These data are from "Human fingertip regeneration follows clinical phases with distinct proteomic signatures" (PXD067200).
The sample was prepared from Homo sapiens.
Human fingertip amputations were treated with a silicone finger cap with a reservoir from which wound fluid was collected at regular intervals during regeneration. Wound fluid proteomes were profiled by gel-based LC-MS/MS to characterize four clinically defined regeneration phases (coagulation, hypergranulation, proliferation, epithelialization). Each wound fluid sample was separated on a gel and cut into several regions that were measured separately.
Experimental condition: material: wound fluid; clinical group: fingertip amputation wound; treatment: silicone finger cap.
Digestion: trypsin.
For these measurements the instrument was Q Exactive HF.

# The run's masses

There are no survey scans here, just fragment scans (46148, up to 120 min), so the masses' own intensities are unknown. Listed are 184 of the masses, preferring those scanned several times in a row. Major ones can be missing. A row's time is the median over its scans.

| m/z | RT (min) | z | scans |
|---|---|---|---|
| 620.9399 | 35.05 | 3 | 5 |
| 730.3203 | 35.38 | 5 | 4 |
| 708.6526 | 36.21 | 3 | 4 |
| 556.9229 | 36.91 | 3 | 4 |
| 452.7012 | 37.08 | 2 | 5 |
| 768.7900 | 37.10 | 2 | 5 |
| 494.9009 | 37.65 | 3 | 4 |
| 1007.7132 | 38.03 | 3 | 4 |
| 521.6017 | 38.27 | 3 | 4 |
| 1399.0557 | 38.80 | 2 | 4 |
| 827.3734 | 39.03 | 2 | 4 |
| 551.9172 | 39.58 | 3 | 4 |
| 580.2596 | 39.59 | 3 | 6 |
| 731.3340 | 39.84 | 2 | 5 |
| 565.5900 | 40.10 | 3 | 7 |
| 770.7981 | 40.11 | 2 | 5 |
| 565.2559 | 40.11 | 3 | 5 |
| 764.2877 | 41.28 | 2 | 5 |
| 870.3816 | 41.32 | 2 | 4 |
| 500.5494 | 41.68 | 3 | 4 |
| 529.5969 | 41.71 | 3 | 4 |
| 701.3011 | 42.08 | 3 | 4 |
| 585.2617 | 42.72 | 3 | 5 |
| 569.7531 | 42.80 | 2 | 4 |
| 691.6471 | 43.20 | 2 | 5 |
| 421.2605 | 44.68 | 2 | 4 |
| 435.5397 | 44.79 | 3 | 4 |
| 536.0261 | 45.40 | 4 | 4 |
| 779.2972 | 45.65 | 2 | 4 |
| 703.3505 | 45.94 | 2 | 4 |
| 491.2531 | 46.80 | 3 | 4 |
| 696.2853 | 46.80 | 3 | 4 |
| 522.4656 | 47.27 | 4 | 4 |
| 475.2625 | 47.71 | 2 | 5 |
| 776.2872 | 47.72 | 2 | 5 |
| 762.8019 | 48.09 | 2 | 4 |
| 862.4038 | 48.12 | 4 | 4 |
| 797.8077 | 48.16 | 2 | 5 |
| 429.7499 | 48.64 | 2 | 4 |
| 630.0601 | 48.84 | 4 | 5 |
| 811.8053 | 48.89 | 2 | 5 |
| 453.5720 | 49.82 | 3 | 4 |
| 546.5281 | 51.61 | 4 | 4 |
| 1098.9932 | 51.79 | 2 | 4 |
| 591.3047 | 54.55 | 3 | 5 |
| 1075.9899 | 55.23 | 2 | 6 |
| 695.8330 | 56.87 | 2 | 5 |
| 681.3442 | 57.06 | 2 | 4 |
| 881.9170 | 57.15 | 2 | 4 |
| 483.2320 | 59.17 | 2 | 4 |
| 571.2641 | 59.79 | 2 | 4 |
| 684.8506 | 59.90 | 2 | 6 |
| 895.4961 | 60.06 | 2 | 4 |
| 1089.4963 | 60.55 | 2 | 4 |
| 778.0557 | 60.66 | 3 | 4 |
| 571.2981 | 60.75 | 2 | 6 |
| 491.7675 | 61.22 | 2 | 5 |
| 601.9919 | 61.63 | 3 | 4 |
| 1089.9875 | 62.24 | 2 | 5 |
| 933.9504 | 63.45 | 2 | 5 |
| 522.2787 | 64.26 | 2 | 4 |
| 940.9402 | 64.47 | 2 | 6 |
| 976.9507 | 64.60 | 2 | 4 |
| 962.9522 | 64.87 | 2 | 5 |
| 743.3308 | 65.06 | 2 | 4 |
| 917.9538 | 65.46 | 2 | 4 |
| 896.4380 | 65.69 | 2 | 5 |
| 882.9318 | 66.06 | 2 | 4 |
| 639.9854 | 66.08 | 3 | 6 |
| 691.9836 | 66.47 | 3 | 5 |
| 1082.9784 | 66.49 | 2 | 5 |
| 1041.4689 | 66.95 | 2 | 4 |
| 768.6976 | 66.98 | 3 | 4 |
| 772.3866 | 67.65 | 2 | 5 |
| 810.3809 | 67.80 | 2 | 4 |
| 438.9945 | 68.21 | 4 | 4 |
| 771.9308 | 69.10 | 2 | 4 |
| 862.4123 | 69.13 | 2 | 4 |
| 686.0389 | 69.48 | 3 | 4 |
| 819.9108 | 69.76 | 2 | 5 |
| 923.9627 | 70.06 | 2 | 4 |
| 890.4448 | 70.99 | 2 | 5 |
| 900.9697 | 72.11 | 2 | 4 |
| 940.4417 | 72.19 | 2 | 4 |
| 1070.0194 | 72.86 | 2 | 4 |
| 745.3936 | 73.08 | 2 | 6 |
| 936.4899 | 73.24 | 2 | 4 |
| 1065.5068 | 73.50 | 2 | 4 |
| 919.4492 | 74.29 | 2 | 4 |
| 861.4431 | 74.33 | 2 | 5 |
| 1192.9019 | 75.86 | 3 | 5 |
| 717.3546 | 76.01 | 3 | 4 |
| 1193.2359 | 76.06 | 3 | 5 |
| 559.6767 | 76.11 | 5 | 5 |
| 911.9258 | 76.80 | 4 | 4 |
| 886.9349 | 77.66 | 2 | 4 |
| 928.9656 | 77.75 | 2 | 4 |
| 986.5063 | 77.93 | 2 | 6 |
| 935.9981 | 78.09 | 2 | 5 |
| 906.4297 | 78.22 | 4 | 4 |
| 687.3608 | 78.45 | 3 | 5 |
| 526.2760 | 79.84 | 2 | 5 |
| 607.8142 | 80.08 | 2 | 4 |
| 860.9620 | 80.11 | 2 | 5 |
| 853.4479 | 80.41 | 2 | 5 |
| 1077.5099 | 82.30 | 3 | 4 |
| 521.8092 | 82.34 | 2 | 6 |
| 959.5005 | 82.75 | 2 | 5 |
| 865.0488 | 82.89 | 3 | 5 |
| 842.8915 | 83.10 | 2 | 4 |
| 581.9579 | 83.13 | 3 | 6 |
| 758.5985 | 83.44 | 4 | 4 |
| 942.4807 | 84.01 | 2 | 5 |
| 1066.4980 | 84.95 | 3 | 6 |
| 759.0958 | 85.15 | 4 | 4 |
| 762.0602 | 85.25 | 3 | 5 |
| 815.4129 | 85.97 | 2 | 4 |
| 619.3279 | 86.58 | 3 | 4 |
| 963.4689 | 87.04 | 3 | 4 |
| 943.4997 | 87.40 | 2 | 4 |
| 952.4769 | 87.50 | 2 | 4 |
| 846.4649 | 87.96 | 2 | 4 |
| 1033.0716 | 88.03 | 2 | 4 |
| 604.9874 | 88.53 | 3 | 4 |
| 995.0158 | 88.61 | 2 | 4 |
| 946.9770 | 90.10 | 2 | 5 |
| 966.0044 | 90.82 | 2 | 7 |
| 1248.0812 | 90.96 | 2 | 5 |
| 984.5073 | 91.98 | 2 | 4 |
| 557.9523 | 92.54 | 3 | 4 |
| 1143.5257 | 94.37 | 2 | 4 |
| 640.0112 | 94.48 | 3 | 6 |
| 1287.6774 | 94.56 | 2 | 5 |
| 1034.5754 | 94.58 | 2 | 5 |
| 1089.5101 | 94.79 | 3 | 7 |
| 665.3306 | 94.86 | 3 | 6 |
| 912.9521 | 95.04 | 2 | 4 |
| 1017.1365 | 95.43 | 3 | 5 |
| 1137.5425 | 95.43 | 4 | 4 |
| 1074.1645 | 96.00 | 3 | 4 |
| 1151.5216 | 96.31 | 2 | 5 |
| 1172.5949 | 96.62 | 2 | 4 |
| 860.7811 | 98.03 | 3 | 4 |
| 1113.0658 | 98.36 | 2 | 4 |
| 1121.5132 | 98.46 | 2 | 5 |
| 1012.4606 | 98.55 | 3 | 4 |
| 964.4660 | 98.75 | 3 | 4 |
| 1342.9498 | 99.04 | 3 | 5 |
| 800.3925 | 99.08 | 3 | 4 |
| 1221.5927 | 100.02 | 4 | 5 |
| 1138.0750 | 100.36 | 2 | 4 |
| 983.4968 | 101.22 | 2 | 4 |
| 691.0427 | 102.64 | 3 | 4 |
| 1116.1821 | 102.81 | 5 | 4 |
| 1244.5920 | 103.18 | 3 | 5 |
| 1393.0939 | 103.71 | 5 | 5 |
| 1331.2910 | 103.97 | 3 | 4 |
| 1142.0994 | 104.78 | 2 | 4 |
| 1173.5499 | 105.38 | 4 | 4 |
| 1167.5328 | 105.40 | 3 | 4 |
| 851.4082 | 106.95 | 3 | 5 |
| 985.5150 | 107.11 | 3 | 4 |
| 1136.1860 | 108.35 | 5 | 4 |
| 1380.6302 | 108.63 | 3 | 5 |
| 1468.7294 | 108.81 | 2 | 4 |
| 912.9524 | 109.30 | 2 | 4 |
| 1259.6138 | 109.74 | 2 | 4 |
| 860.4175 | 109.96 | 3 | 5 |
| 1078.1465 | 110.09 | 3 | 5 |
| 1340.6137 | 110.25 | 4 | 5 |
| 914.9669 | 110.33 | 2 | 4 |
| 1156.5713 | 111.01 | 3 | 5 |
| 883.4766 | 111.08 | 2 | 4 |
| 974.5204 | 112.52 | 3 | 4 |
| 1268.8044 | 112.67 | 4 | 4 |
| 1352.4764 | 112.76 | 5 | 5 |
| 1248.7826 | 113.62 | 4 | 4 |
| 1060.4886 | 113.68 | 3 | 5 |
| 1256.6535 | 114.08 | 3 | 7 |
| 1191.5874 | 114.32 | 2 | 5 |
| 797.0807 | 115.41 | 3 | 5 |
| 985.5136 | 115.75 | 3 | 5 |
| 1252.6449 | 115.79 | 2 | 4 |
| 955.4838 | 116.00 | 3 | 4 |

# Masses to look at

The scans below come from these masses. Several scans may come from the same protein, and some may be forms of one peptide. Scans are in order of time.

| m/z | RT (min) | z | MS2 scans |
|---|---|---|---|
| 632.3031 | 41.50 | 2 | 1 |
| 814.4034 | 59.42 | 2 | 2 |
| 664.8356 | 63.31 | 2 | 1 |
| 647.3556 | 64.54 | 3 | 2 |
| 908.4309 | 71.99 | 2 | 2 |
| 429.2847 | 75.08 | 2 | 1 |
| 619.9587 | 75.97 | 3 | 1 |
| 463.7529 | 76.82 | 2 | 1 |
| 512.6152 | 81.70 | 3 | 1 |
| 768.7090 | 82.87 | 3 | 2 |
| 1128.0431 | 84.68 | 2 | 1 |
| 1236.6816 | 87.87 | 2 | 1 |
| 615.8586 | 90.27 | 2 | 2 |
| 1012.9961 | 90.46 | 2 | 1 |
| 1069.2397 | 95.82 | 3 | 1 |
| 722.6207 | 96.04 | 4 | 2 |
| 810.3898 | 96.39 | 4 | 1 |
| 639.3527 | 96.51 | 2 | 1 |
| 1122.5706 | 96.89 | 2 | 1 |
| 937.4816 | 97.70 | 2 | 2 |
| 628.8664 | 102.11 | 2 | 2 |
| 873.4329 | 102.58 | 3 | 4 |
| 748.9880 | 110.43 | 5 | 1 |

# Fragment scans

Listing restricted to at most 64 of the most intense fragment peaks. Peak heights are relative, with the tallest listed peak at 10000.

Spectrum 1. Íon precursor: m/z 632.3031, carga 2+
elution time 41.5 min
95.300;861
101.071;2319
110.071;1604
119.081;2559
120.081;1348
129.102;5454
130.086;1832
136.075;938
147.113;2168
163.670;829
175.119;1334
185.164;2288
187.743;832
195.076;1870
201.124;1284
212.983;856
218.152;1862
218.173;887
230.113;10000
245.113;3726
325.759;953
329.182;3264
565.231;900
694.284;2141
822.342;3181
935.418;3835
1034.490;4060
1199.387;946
Candidates:
#1 TQVIQETC[Carbamidomethyl]ER, 99%
Peak labels:
y1: 175.119
y4: 565.231
y5: 694.284
y6: 822.342
y7: 935.418
y8: 1034.490
b2: 230.113
b3: 329.182
imm Q: 101.071

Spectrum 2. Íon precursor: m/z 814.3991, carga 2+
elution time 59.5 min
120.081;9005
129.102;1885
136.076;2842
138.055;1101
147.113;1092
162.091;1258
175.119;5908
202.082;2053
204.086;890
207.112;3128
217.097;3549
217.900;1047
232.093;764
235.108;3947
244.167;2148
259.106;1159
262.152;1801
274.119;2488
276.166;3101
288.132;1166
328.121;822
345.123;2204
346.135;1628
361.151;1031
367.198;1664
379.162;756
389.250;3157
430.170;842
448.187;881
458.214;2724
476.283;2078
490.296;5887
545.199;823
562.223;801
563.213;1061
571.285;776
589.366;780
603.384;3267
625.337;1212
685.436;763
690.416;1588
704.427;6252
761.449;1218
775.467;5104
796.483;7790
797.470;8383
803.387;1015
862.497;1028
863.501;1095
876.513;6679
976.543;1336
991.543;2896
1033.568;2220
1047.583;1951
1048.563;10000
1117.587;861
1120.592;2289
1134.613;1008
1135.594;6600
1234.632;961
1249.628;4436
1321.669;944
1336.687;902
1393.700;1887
Candidates:
#1 AYGSHC[Propionamide]YALFLSPK, 45%
Peak labels:
y1: 147.113
y2: 244.167
y6: 704.427
y7: 775.467
y10: 1249.628
y11: 1336.687
y12: 1393.700
b2: 235.108
b4: 379.162
y1-H2O: 129.102
b2-H2O: 217.097
b3-H2O: 274.119
b4-H2O: 361.151
a2: 207.112
imm F: 120.081
imm Y: 136.076

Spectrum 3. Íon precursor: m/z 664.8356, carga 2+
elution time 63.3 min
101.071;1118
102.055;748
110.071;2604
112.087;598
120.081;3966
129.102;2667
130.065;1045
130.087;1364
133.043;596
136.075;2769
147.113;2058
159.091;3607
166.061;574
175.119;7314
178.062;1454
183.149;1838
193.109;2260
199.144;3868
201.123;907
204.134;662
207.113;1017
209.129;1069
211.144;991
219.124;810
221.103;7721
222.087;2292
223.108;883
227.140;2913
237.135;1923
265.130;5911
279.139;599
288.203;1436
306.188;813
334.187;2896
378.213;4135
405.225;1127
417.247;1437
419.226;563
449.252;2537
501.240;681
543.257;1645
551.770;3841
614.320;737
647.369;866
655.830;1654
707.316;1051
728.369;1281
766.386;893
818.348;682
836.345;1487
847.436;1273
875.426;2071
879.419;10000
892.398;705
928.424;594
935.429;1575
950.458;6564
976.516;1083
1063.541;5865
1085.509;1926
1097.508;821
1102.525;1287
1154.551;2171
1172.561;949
Candidates:
#1 [Delta:H(2)C(2)]-LSPLGEEMRDR, 35%
Peak labels:
y1: 175.119
y7: 892.398
y9: 1102.525
y9^2: 551.770
b2: 227.140
b10: 1154.551
y6-NH3: 818.348
y9-NH3: 1085.509
y9-NH3^2: 543.257
b2-H2O: 209.129
a2: 199.144
p-H2O^2: 655.830
imm E: 102.055
imm R-NH3: 112.087

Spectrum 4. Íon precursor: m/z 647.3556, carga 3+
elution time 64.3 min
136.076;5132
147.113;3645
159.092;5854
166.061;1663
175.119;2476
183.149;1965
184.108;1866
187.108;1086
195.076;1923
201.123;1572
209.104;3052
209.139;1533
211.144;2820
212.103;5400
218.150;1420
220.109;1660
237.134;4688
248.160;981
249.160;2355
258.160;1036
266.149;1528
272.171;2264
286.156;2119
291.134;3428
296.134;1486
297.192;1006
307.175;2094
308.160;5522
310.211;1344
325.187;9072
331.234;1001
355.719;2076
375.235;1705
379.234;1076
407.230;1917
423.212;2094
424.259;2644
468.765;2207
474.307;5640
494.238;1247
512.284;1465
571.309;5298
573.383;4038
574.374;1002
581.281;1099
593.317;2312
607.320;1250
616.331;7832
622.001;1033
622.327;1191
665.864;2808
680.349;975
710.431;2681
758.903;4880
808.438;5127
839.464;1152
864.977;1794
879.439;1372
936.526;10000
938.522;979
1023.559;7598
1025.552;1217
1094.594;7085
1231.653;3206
Candidates:
#1 NPLVWVHASPEHVVVTR, 99%
Peak labels:
y1: 175.119
y3: 375.235
y4: 474.307
y6: 710.431
y6^2: 355.719
y8: 936.526
y8^2: 468.765
y9: 1023.559
y9^2: 512.284
y10: 1094.594
y11: 1231.653
y11^2: 616.331
y12^2: 665.864
y13^2: 758.903
y14^2: 808.438
y15^2: 864.977
b2: 212.103
b3: 325.187
b4: 424.259
y2-H2O: 258.160
y11-H2O^2: 607.320
b2-NH3: 195.076
b3-H2O: 307.175
b3-NH3: 308.160
b4-NH3: 407.230
a2: 184.108
a3: 297.192
PL-CO internal: 183.149
VT internal: 201.123
HA internal: 209.104
VH-CO internal: 209.139
PL internal: 211.144
VH internal: 237.134
VW internal: 286.156
HAS internal: 296.134
PLV internal: 310.211
WVH internal: 423.212
imm W: 159.092

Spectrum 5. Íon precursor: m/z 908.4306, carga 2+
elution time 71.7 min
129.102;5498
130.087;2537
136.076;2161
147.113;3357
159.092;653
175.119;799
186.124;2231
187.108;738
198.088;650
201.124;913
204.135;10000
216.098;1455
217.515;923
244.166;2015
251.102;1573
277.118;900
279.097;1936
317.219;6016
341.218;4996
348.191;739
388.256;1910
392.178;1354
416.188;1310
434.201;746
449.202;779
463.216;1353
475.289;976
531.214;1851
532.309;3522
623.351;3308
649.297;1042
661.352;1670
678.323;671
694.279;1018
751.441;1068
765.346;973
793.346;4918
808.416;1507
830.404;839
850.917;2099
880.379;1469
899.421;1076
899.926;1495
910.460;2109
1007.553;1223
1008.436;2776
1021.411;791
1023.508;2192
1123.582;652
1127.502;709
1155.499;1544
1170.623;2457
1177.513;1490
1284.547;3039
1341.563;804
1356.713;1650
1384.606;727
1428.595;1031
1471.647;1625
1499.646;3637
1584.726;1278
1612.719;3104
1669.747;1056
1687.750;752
Candidates:
#1 DSGRDYVSQFEGSALGK, 99%
Peak labels:
y1: 147.113
y2: 204.135
y3: 317.219
y4: 388.256
y5: 475.289
y6: 532.309
y7: 661.352
y8: 808.416
y10: 1023.508
y16^2: 850.917
b4: 416.188
b5: 531.214
b6: 694.279
b7: 793.346
b8: 880.379
b9: 1008.436
b10: 1155.499
b11: 1284.547
b12: 1341.563
b13: 1428.595
b14: 1499.646
b15: 1612.719
b16: 1669.747
y1-H2O: 129.102
y1-NH3: 130.087
y2-H2O: 186.124
y2-NH3: 187.108
a7: 765.346
a14: 1471.647
a15: 1584.726
p-H2O^2: 899.421
p-NH3^2: 899.926
SQ-H2O internal: 198.088
SQ internal: 216.098
DY-CO internal: 251.102
FE internal: 277.118
DY internal: 279.097
imm Y: 136.076

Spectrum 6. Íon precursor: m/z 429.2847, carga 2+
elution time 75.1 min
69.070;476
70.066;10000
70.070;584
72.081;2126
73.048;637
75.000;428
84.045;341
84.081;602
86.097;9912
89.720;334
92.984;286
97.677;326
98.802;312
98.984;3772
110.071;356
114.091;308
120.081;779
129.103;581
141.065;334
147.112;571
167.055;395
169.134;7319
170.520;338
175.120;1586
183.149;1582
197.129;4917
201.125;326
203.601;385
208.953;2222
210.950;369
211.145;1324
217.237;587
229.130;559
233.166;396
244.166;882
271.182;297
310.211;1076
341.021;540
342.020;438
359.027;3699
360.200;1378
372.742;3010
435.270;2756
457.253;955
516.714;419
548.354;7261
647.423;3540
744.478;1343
Candidates:
#1 LPVLLFR, 95%
Peak labels:
y1: 175.120
y3: 435.270
y4: 548.354
y5: 647.423
y6: 744.478
y6^2: 372.742
b2: 211.145
b3: 310.211
a2: 183.149
PV-CO internal: 169.134
PV internal: 197.129
imm P: 70.066
imm V: 72.081
imm L/I: 86.097
imm F: 120.081

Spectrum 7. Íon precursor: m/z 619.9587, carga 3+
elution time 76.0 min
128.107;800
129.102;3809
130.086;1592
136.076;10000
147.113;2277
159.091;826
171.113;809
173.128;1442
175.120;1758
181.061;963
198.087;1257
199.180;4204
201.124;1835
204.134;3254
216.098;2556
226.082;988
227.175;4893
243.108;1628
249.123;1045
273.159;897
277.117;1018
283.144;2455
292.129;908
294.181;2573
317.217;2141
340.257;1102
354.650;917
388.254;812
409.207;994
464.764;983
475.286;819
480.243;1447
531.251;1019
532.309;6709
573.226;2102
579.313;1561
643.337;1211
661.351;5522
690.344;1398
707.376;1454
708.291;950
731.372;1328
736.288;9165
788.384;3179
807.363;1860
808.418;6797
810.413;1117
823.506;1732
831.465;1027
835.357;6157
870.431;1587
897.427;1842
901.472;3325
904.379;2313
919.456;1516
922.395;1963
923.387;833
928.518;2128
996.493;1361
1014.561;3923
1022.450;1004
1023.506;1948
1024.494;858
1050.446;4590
Compared with scan 5, this peptide measures about 42.01 Da heavier. Shared peaks include that scan's y2, y3, y4, y5, y6, y7, y8 and y10. Shifted by that mass: that scan's b5 to 573.226, b6 to 736.288, b7 to 835.357, b8 to 922.395, b9 to 1050.446.
Candidates:
#1 [Acetyl]-DSGRDYVSQFEGSALGK, 70%
Peak labels:
y1: 147.113
y2: 204.134
y3: 317.217
y4: 388.254
y5: 475.286
y6: 532.309
y7: 661.351
y8: 808.418
y10: 1023.506
b5: 573.226
b6: 736.288
b7: 835.357
b8: 922.395
b9: 1050.446
y1-H2O: 129.102
y1-NH3: 130.086
y9-NH3: 919.456
b8-H2O: 904.379
a6: 708.291
a7: 807.363
a9: 1022.450
LG internal: 171.113
SQ-H2O internal: 198.087
SQ internal: 216.098
FE-CO internal: 249.123
FE internal: 277.117
imm Y: 136.076

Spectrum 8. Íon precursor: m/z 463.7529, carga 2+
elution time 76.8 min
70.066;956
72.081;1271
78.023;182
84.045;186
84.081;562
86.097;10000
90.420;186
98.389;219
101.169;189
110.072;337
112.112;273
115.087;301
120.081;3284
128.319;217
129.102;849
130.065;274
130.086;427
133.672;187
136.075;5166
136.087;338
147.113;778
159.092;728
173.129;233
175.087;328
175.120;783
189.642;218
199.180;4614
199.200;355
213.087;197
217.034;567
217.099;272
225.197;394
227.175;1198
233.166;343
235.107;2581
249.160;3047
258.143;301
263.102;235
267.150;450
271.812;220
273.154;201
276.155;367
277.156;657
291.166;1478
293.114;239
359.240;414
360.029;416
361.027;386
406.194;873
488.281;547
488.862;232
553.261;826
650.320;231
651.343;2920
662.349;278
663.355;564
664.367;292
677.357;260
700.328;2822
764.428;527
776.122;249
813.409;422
Candidates:
#1 LLNFYEK, 95%
Peak labels:
y1: 147.113
y2: 276.155
y5: 700.328
y6: 813.409
b2: 227.175
b4: 488.281
b5: 651.343
y1-H2O: 129.102
y1-NH3: 130.086
y2-H2O: 258.143
a2: 199.180
YE internal: 293.114
imm E-H2O: 84.045
imm K-NH3: 84.081
imm L/I: 86.097
imm F: 120.081
imm Y: 136.075

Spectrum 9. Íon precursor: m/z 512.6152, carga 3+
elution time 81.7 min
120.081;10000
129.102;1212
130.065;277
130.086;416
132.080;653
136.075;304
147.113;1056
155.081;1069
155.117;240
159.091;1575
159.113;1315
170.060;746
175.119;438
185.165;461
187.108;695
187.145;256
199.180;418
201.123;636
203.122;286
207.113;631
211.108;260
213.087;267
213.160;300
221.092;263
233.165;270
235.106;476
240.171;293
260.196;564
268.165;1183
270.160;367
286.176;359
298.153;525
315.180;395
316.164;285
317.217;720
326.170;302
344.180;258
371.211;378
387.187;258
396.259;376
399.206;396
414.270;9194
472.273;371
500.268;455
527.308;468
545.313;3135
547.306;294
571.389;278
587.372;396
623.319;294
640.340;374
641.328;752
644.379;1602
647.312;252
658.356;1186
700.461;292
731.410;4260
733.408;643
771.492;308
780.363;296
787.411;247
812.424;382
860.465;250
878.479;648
Candidates:
#1 WKETLFSVMPGLK, 99%
Peak labels:
y1: 147.113
y2: 260.196
y3: 317.217
y3^2: 159.113
y4: 414.270
y5: 545.313
y6: 644.379
y7: 731.410
y8: 878.479
b2: 315.180
b5: 658.356
y1-H2O: 129.102
y1-NH3: 130.086
y4-H2O: 396.259
y8-H2O: 860.465
b2-NH3: 298.153
b5-H2O: 640.340
b5-NH3: 641.328
b6-H2O: 787.411
PG internal: 155.081
SV internal: 187.108
FS-CO internal: 207.113
FS internal: 235.106
PGL internal: 268.165
ETL-H2O internal: 326.170
ETL internal: 344.180
MPGL internal: 399.206
KETL internal: 472.273
imm F: 120.081
imm W: 159.091

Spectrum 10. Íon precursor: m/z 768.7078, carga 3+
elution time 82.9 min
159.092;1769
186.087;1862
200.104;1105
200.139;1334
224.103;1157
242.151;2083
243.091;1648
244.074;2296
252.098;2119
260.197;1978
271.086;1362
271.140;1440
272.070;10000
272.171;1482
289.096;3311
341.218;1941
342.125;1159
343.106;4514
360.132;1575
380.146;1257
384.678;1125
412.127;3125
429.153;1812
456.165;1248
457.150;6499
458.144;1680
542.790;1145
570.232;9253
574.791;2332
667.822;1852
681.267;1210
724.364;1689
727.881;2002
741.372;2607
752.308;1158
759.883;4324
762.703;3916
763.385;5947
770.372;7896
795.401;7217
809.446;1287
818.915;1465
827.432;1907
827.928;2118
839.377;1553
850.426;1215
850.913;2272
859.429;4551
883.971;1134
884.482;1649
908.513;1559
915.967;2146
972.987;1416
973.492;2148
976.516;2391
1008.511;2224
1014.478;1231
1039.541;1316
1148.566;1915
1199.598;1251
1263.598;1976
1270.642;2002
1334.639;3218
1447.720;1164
Candidates:
#1 QC[Carbamidomethyl]ANLQAAIADAEQRGEM[Oxidation]ALK, 99%
Peak labels:
y2: 260.197
y10: 1148.566
y10^2: 574.791
y11: 1263.598
y12: 1334.639
y12^2: 667.822
y13: 1447.720
y13^2: 724.364
y14^2: 759.883
y15^2: 795.401
y16^2: 859.429
y17^2: 915.967
y18^2: 972.987
y19^2: 1008.511
b2: 289.096
b3: 360.132
y10-CH4SO^2: 542.790
y11-CH4SO: 1199.598
y12-CH4SO: 1270.642
y14-CH4SO^2: 727.881
y16-CH4SO^2: 827.432
y16-H2O^2: 850.426
y16-NH3^2: 850.913
y17-CH4SO^2: 883.971
y19-CH4SO^2: 976.516
b2-H2O: 271.086
b2-NH3: 272.070
b3-H2O: 342.125
b3-NH3: 343.106
b4-H2O: 456.165
b4-NH3: 457.150
b5-NH3: 570.232
b8-H2O: 839.377
p-H2O^3: 762.703
AN internal: 186.087
QA internal: 200.104
LQ internal: 242.151
QAA internal: 271.140
y16-CH4SO^2+i: 827.928
y18^2+i: 973.492

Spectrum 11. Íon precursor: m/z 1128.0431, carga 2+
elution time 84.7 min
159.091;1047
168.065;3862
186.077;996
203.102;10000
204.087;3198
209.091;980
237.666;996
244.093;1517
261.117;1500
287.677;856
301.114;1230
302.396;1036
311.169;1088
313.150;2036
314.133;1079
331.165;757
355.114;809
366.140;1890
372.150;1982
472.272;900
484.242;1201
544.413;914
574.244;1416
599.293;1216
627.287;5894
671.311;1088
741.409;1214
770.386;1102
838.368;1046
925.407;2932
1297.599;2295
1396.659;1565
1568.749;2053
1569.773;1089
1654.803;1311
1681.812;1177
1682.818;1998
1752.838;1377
Candidates:
#1 FGGEHVPNSPFQVTALAGDQPS, 90%
Peak labels:
y2: 203.102
y3: 331.165
y6: 574.244
b6: 627.287
b8: 838.368
b9: 925.407
b12: 1297.599
b13: 1396.659
b15: 1568.749
b16: 1681.812
b17: 1752.838
y3-H2O: 313.150
y3-NH3: 314.133
a6: 599.293
DQ internal: 244.093
GDQ internal: 301.114
VPN internal: 311.169
AGDQ internal: 372.150
PNSPFQ internal: 671.311
b16+i: 1682.818

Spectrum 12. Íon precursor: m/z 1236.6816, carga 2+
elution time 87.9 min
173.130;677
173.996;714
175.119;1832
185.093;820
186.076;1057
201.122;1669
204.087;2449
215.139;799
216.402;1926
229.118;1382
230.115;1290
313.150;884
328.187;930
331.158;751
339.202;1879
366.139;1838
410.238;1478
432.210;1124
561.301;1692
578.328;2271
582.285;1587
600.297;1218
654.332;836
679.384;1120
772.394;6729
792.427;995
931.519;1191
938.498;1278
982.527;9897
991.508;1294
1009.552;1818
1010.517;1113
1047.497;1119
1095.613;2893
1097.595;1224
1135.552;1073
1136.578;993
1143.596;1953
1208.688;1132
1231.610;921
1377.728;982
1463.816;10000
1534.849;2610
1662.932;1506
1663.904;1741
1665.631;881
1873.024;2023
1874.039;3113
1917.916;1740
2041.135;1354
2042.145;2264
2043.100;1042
Candidates:
#1 TTQTPAPIQAPSAILPLPGQSVER, 90%
Peak labels:
y1: 175.119
y7: 772.394
y9: 982.527
y10: 1095.613
y11: 1208.688
y14: 1463.816
y15: 1534.849
y16: 1662.932
y18: 1873.024
y20: 2041.135
b3: 331.158
b4: 432.210
b6: 600.297
b9: 938.498
b14: 1377.728
b2-H2O: 185.093
b3-H2O: 313.150
b6-H2O: 582.285
b8-H2O: 792.427
b10-H2O: 991.508
VE-CO internal: 201.122
VE internal: 229.118
TQ internal: 230.115
PIQ internal: 339.202
APIQ internal: 410.238
PAPIQA internal: 578.328
y18+i: 1874.039
y20+i: 2042.145

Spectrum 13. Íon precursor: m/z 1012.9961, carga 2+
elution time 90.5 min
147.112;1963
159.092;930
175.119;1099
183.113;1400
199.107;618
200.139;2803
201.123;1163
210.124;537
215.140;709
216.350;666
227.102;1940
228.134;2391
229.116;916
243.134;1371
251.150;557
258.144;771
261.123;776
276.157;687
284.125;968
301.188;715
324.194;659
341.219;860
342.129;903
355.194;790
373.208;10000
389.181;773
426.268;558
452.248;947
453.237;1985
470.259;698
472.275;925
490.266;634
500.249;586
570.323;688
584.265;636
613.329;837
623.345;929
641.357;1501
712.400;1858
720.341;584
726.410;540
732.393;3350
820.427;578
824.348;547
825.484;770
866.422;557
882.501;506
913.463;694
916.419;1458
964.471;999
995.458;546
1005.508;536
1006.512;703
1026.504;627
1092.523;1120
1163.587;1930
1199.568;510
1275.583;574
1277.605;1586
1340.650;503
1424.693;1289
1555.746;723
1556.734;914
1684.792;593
Candidates:
#1 QVIEMFNASC[Carbamidomethyl]LPYVPEK, 99%
Peak labels:
y1: 147.112
y2: 276.157
y3: 373.208
y4: 472.275
y6: 732.393
y8: 1005.508
y9: 1092.523
y10: 1163.587
y11: 1277.605
y12: 1424.693
y13: 1555.746
y14: 1684.792
b2: 228.134
b3: 341.219
b4: 470.259
y2-H2O: 258.144
y3-H2O: 355.194
b2-H2O: 210.124
b3-NH3: 324.194
b4-H2O: 452.248
b4-NH3: 453.237
b5-NH3: 584.265
b8-NH3: 916.419
b11-H2O: 1275.583
a2: 200.139
PE-CO internal: 199.107
IE-CO internal: 215.140
PE internal: 227.102
IE internal: 243.134
PY internal: 261.123

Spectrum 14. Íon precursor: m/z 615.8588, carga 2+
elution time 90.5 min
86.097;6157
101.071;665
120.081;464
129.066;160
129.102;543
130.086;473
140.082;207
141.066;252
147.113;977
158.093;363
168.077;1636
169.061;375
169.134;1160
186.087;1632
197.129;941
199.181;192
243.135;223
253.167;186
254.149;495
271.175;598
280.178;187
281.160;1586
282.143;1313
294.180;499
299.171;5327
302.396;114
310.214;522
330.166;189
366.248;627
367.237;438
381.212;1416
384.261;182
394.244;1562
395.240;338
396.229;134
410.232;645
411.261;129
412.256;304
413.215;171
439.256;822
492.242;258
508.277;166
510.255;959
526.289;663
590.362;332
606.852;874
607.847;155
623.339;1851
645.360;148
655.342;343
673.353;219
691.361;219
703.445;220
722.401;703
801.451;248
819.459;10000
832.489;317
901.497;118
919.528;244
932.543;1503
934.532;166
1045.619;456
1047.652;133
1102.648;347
Candidates:
#1 QGLLPVLESFK, 99%
Peak labels:
y1: 147.113
y2: 294.180
y3: 381.212
y4: 510.255
y5: 623.339
y6: 722.401
y7: 819.459
y7^2: 410.232
y8: 932.543
y9: 1045.619
y10: 1102.648
b2: 186.087
b3: 299.171
b4: 412.256
y1-H2O: 129.102
y1-NH3: 130.086
y4-H2O: 492.242
y7-H2O: 801.451
b2-H2O: 168.077
b2-NH3: 169.061
b3-H2O: 281.160
b3-NH3: 282.143
b4-H2O: 394.244
b6-H2O: 590.362
b7-H2O: 703.445
b8-H2O: 832.489
b9-H2O: 919.528
a1: 101.071
a2: 158.093
a3: 271.175
a4: 384.261
p-H2O^2: 606.852
PV-CO internal: 169.134
PV internal: 197.129
LE internal: 243.135
LPV internal: 310.214
LES internal: 330.166
PVLE internal: 439.256
PVLES internal: 526.289
PVLESF internal: 673.353
imm L/I: 86.097
imm F: 120.081

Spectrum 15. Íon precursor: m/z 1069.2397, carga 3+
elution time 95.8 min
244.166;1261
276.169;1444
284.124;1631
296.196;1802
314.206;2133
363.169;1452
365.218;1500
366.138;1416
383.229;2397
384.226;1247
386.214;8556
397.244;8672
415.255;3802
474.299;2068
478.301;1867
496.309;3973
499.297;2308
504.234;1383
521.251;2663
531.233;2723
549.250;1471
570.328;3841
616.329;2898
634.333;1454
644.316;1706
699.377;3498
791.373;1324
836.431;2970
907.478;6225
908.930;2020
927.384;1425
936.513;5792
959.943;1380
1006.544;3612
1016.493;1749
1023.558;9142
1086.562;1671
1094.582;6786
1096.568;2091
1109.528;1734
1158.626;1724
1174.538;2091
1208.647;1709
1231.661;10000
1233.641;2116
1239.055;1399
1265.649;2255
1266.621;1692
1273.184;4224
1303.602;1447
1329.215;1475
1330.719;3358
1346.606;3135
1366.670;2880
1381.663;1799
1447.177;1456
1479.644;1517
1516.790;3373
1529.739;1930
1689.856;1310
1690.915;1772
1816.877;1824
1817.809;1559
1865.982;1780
Compared with scan 4, this peptide measures about 1265.65 Da heavier. The peaks in common include scan 4's y4, y8, y9, y10, y11 and y11^2.
Candidates:
#1 AGFSWIEVTFKNPLVWVHASPEHVVVTR, 90%
Peak labels:
y2: 276.169
y4: 474.299
y8: 936.513
y9: 1023.558
y10: 1094.582
y11: 1231.661
y11^2: 616.329
y12: 1330.719
y13: 1516.790
y20^2: 1158.626
y23^2: 1329.215
b4: 363.169
b5: 549.250
b7: 791.373
y9-NH3: 1006.544
b5-H2O: 531.233
b6-H2O: 644.316
a5: 521.251

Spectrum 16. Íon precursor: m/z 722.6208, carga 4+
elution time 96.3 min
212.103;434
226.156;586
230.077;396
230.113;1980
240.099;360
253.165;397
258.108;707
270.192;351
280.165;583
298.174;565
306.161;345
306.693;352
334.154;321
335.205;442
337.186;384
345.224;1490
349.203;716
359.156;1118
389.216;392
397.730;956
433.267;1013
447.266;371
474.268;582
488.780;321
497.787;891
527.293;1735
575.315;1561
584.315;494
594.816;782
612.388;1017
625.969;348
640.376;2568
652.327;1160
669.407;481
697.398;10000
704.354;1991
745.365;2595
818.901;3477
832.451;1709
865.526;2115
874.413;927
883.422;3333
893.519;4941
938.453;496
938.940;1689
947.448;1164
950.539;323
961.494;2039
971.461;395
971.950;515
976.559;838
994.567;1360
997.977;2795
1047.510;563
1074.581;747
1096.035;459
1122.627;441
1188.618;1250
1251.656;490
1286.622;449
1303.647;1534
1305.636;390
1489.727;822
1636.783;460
Candidates:
#1 LREQLGPVTQEFWDNLEKETEGLR, 99%
Peak labels:
y3: 345.224
y4: 474.268
y5: 575.315
y6: 704.354
y7: 832.451
y8: 961.494
y9: 1074.581
y10: 1188.618
y10^2: 594.816
y11: 1303.647
y11^2: 652.327
y12: 1489.727
y12^2: 745.365
y13: 1636.783
y13^2: 818.901
y14^2: 883.422
y15^2: 947.448
y16^2: 997.977
y17^2: 1047.510
y18^2: 1096.035
b2: 270.192
b4: 527.293
b5: 640.376
b6: 697.398
b6^2: 349.203
b7^2: 397.730
b8: 893.519
b8^2: 447.266
b9: 994.567
b9^2: 497.787
b10: 1122.627
y11-NH3: 1286.622
y14-H2O^2: 874.413
y15-H2O^2: 938.453
y15-NH3^2: 938.940
b2-NH3: 253.165
b7-NH3^2: 389.216
b9-H2O: 976.559
b9-H2O^2: 488.780
a6: 669.407
a8: 865.526
TQ-H2O internal: 212.103
DN internal: 230.077
TQ internal: 230.113
EQ-H2O internal: 240.099
EQ internal: 258.108
PVT-H2O internal: 280.165
PVT internal: 298.174
FW-CO internal: 306.161
FW internal: 334.154
TQE internal: 359.156

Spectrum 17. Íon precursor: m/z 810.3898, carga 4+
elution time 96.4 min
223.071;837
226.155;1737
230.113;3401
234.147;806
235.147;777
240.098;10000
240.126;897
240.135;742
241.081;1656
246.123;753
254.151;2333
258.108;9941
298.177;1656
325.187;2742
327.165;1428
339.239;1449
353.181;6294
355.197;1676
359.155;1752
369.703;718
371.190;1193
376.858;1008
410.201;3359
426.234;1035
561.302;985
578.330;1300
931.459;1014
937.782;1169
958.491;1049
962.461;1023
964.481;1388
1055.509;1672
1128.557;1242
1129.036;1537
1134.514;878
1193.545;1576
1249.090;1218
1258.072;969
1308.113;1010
Candidates:
#1 EQLGPVTQEFWDN[Deamidated]LEKETEGLRQEM[Oxidation]SK, 65%
#2 EQLGPVTQEFWDNLEKETEGLRQ[Deamidated]EM[Oxidation]SK, 10%
The site of the modification is ambiguous.
Peak labels (first sequence):
y2: 234.147
y8: 964.481
y16^2: 962.461
y17^2: 1055.509
y18^2: 1129.036
y19^2: 1193.545
y21^2: 1308.113
y23^3: 937.782
b2: 258.108
b3: 371.190
y20-NH3^2: 1249.090
b2-H2O: 240.098
b2-NH3: 241.081
b3-H2O: 353.181
b4-H2O: 410.201
a2: 230.113
GPV internal: 254.151
PVT internal: 298.177
GPVT internal: 355.197

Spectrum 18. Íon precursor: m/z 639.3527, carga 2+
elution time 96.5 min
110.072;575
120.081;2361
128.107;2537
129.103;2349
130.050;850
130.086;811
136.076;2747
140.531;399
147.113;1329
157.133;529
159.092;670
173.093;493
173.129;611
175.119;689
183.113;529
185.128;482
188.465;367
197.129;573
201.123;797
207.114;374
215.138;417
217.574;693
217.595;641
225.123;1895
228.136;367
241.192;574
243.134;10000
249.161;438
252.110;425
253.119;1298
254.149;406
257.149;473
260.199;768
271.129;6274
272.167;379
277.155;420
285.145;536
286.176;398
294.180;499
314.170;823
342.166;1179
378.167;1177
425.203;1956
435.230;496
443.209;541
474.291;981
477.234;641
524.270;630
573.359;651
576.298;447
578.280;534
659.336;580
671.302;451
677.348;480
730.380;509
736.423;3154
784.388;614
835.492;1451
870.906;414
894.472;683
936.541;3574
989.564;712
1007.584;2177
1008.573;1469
Candidates:
#1 [Acetyl]-DLATVYVDVLK, 70%
Peak labels:
y1: 147.113
y2: 260.199
y4: 474.291
y5: 573.359
y6: 736.423
y7: 835.492
y8: 936.541
y9: 1007.584
b2: 271.129
b3: 342.166
b4: 443.209
y1-H2O: 129.103
y1-NH3: 130.086
y9-H2O: 989.564
b2-H2O: 253.119
b4-H2O: 425.203
b5-H2O: 524.270
a1: 130.050
a2: 243.134
a3: 314.170
LA-CO internal: 157.133
AT internal: 173.093
TV-CO internal: 173.129
TV-H2O internal: 183.113
LA internal: 185.128
TV internal: 201.123
LAT internal: 286.176
YVD internal: 378.167
VYVD internal: 477.234
imm Y: 136.076

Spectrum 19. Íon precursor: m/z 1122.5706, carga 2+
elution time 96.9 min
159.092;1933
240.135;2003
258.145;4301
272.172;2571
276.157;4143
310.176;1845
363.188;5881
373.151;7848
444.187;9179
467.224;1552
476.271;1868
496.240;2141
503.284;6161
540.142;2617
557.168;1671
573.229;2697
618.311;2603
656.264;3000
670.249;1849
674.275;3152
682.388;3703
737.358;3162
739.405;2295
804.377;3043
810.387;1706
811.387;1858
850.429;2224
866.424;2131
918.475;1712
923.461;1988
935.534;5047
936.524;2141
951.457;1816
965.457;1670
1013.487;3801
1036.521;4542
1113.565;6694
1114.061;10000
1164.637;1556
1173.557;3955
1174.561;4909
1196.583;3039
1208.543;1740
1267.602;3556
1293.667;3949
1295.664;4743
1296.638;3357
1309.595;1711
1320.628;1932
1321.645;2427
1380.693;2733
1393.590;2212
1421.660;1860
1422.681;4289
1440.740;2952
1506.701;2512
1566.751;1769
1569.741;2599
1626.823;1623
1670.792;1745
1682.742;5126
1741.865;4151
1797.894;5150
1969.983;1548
Candidates:
#1 [Acetyl]-LREQLGPVTQEFWDNLEK, 40%
Peak labels:
y2: 276.157
y4: 503.284
y5: 618.311
y6: 804.377
y7: 951.457
y9: 1208.543
y10: 1309.595
b5: 682.388
b6: 739.405
b8: 935.534
b10: 1164.637
b11: 1293.667
b12: 1440.740
b13: 1626.823
b14: 1741.865
y2-H2O: 258.145
y17-NH3^2: 1036.521
p-H2O^2: 1113.565
p-NH3^2: 1114.061
imm W: 159.092

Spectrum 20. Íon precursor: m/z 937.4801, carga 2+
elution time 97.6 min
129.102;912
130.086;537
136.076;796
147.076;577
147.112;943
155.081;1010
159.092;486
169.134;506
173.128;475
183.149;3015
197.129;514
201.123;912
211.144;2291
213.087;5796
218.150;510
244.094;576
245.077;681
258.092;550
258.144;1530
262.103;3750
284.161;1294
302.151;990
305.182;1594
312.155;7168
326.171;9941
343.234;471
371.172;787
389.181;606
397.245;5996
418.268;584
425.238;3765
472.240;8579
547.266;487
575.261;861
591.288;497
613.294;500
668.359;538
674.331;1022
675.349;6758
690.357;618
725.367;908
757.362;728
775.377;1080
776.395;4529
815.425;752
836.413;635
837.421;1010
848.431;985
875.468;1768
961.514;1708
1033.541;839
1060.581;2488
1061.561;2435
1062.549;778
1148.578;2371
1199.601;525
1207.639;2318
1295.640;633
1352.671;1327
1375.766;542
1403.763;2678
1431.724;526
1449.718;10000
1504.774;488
Candidates:
#1 IPDVPGFSWVTPC[Carbamidomethyl]ISAK, 99%
Peak labels:
y1: 147.112
y2: 218.150
y3: 305.182
y4: 418.268
y6: 675.349
y7: 776.395
y8: 875.468
y10: 1148.578
y11: 1295.640
y12: 1352.671
y13: 1449.718
y13^2: 725.367
b2: 211.144
b3: 326.171
b4: 425.238
b11: 1199.601
y1-H2O: 129.102
y1-NH3: 130.086
y2-NH3: 201.123
y13-H2O: 1431.724
a2: 183.149
a4: 397.245
PG internal: 155.081
VP-CO internal: 169.134
VP internal: 197.129
PD internal: 213.087
PC[Carbamidomethyl] internal: 258.092
PGF internal: 302.151
PDV internal: 312.155
PC[Carbamidomethyl]I internal: 371.172
PGFS internal: 389.181
PGFSW internal: 575.261
PDVPGF internal: 613.294
PGFSWV internal: 674.331
imm W: 159.092

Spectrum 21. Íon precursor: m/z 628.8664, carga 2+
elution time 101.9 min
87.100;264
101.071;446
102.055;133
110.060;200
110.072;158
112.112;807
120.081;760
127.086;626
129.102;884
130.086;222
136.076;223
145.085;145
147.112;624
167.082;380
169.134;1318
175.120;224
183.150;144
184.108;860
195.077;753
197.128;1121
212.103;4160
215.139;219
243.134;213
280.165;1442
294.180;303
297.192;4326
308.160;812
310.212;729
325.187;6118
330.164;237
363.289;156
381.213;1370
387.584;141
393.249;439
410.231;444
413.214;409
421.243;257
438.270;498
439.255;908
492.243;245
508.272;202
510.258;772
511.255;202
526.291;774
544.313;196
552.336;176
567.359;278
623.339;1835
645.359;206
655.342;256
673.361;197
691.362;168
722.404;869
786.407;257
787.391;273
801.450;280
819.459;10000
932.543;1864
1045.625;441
Compared with scan 14, this peptide measures about 26.02 Da heavier. Recurring here: that scan's y3, y4, y5, y6, y7, y7^2, y8 and y9. Shifted by that mass: that scan's b2 to 212.103, b3 to 325.187, b4 to 438.270.
Candidates:
#1 [Delta:H(2)C(2)]-QGLLPVLESFK, 85%
Peak labels:
y1: 147.112
y2: 294.180
y3: 381.213
y4: 510.258
y5: 623.339
y6: 722.404
y7: 819.459
y7^2: 410.231
y8: 932.543
y9: 1045.625
b2: 212.103
b3: 325.187
b4: 438.270
y1-H2O: 129.102
y1-NH3: 130.086
y4-H2O: 492.243
y7-H2O: 801.450
b2-NH3: 195.077
b3-NH3: 308.160
b4-NH3: 421.243
a1: 127.086
a2: 184.108
a3: 297.192
PV-CO internal: 169.134
PV internal: 197.128
LE-CO internal: 215.139
LE internal: 243.134
LPV internal: 310.212
LES internal: 330.164
PVLE internal: 439.255
imm Q: 101.071
imm E: 102.055
imm F: 120.081

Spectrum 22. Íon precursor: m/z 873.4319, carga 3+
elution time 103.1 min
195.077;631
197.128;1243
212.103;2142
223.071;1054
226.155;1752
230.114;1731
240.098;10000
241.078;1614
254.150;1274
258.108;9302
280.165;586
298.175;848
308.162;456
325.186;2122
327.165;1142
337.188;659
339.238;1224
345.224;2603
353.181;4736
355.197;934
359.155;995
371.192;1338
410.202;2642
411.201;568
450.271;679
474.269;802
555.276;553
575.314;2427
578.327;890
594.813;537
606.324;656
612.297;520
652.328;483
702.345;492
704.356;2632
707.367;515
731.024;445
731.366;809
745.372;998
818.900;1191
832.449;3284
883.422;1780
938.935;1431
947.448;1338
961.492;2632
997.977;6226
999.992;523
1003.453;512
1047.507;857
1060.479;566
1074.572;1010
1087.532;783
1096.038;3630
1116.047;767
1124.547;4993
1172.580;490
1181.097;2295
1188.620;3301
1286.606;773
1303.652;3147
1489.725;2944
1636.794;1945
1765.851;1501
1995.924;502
Relative to scan 16, this peptide measures about 269.18 Da lighter. Recurring here: scan 16's y12^2, y13, y13^2, y14^2, y15^2, y16^2, y17^2 and y18^2. Shifted by that mass: scan 16's b4 to 258.108 (b2 here), b5 to 371.192 (b3 here).
Candidates:
#1 EQLGPVTQEFWDNLEKETEGLR, 99%
Peak labels:
y3: 345.224
y4: 474.269
y5: 575.314
y6: 704.356
y7: 832.449
y8: 961.492
y9: 1074.572
y10: 1188.620
y10^2: 594.813
y11: 1303.652
y11^2: 652.328
y12: 1489.725
y12^2: 745.372
y13: 1636.794
y13^2: 818.900
y14: 1765.851
y14^2: 883.422
y15^2: 947.448
y16^2: 997.977
y17^2: 1047.507
y18^2: 1096.038
y19^2: 1124.547
y20^2: 1181.097
b2: 258.108
b3: 371.192
y15-NH3^2: 938.935
y18-NH3^2: 1087.532
y20-NH3^2: 1172.580
b2-H2O: 240.098
b2-NH3: 241.078
b3-H2O: 353.181
b4-H2O: 410.202
b6-H2O: 606.324
b7-H2O: 707.367
a2: 230.114
PV internal: 197.128
GPV internal: 254.150
PVT-H2O internal: 280.165
PVT internal: 298.175
GPVT internal: 355.197
TQE internal: 359.155
PVTQE internal: 555.276
PVTQEF internal: 702.345

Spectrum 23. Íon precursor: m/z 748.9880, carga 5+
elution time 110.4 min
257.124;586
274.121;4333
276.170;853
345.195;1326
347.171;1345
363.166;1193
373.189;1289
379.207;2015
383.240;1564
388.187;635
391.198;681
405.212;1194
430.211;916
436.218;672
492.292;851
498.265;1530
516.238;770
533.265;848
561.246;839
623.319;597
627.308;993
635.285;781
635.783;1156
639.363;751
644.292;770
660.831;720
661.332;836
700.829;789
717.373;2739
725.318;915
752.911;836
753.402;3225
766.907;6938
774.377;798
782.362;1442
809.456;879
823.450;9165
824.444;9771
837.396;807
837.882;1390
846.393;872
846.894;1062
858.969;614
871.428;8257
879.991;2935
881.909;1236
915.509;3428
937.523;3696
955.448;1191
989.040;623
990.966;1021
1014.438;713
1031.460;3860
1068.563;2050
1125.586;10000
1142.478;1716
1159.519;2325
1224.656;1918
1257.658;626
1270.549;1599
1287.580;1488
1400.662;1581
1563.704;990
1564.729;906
Candidates: no reliable match

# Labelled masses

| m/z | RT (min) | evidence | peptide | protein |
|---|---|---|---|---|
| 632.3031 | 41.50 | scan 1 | TQVIQETC[Carbamidomethyl]ER | CXCR2 |
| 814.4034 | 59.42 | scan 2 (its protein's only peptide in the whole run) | AYGSHC[Propionamide]YALFLSPK (only a guess) | REG3A, if the peptide is right (rests on one peptide) |
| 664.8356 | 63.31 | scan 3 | [Delta:H(2)C(2)]-LSPLGEEMRDR (only a guess) | APOA1, if the peptide is right |
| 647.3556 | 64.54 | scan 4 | NPLVWVHASPEHVVVTR | ITIH4 |
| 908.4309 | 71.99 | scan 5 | DSGRDYVSQFEGSALGK | APOA1 |
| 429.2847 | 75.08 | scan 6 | LPVLLFR | CXCR2 |
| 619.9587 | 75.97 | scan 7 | [Acetyl]-DSGRDYVSQFEGSALGK (uncertain) | APOA1, if the peptide is right |
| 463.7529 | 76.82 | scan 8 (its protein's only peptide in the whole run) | LLNFYEK | ERCC2 (rests on one peptide) |
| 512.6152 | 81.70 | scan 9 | WKETLFSVMPGLK | ITIH4 |
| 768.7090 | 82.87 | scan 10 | QC[Carbamidomethyl]ANLQAAIADAEQRGEM[Oxidation]ALK | KRT6A (or a close relative) |
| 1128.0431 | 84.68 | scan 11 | FGGEHVPNSPFQVTALAGDQPS | FLNA |
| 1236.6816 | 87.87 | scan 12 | TTQTPAPIQAPSAILPLPGQSVER | ITIH4 |
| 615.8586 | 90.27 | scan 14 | QGLLPVLESFK | APOA1 |
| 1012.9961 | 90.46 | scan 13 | QVIEMFNASC[Carbamidomethyl]LPYVPEK | HAL |
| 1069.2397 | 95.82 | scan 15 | AGFSWIEVTFKNPLVWVHASPEHVVVTR | ITIH4 |
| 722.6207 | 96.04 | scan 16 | LREQLGPVTQEFWDNLEKETEGLR | APOA1 |
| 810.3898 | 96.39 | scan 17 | EQLGPVTQEFWDN[Deamidated]LEKETEGLRQEM[Oxidation]SK (uncertain) | APOA1, if the peptide is right |
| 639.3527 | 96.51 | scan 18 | [Acetyl]-DLATVYVDVLK (uncertain) | APOA1, if the peptide is right |
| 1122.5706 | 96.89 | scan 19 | [Acetyl]-LREQLGPVTQEFWDNLEK (only a guess) | APOA1, if the peptide is right |
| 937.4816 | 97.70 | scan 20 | IPDVPGFSWVTPC[Carbamidomethyl]ISAK | ARG1 |
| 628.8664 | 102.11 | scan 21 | [Delta:H(2)C(2)]-QGLLPVLESFK | APOA1 |
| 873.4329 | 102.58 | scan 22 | EQLGPVTQEFWDNLEKETEGLR | APOA1 |
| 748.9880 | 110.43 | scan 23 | unlabelled | - |

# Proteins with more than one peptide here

- Scans 1 and 6: 2 peptides of C-X-C chemokine receptor type 2 (CXCR2, P25025). These scans cover residues 178-184 and 279-288 of its 360 residues.
- Scans 4, 9, 12 and 15: 4 peptides of Inter-alpha-trypsin inhibitor heavy chain H4 (ITIH4, Q14624). These scans cover residues 722-745, 778-805 and 814-826 of its 930 residues.
- Scans 5, 14, 16, 21 and 22: 4 peptides of Apolipoprotein A-I (APOA1, P02647). These scans cover residues 48-64, 84-107 and 240-250 of its 267 residues. Scans 3, 7, 17, 18 and 19 may belong here too.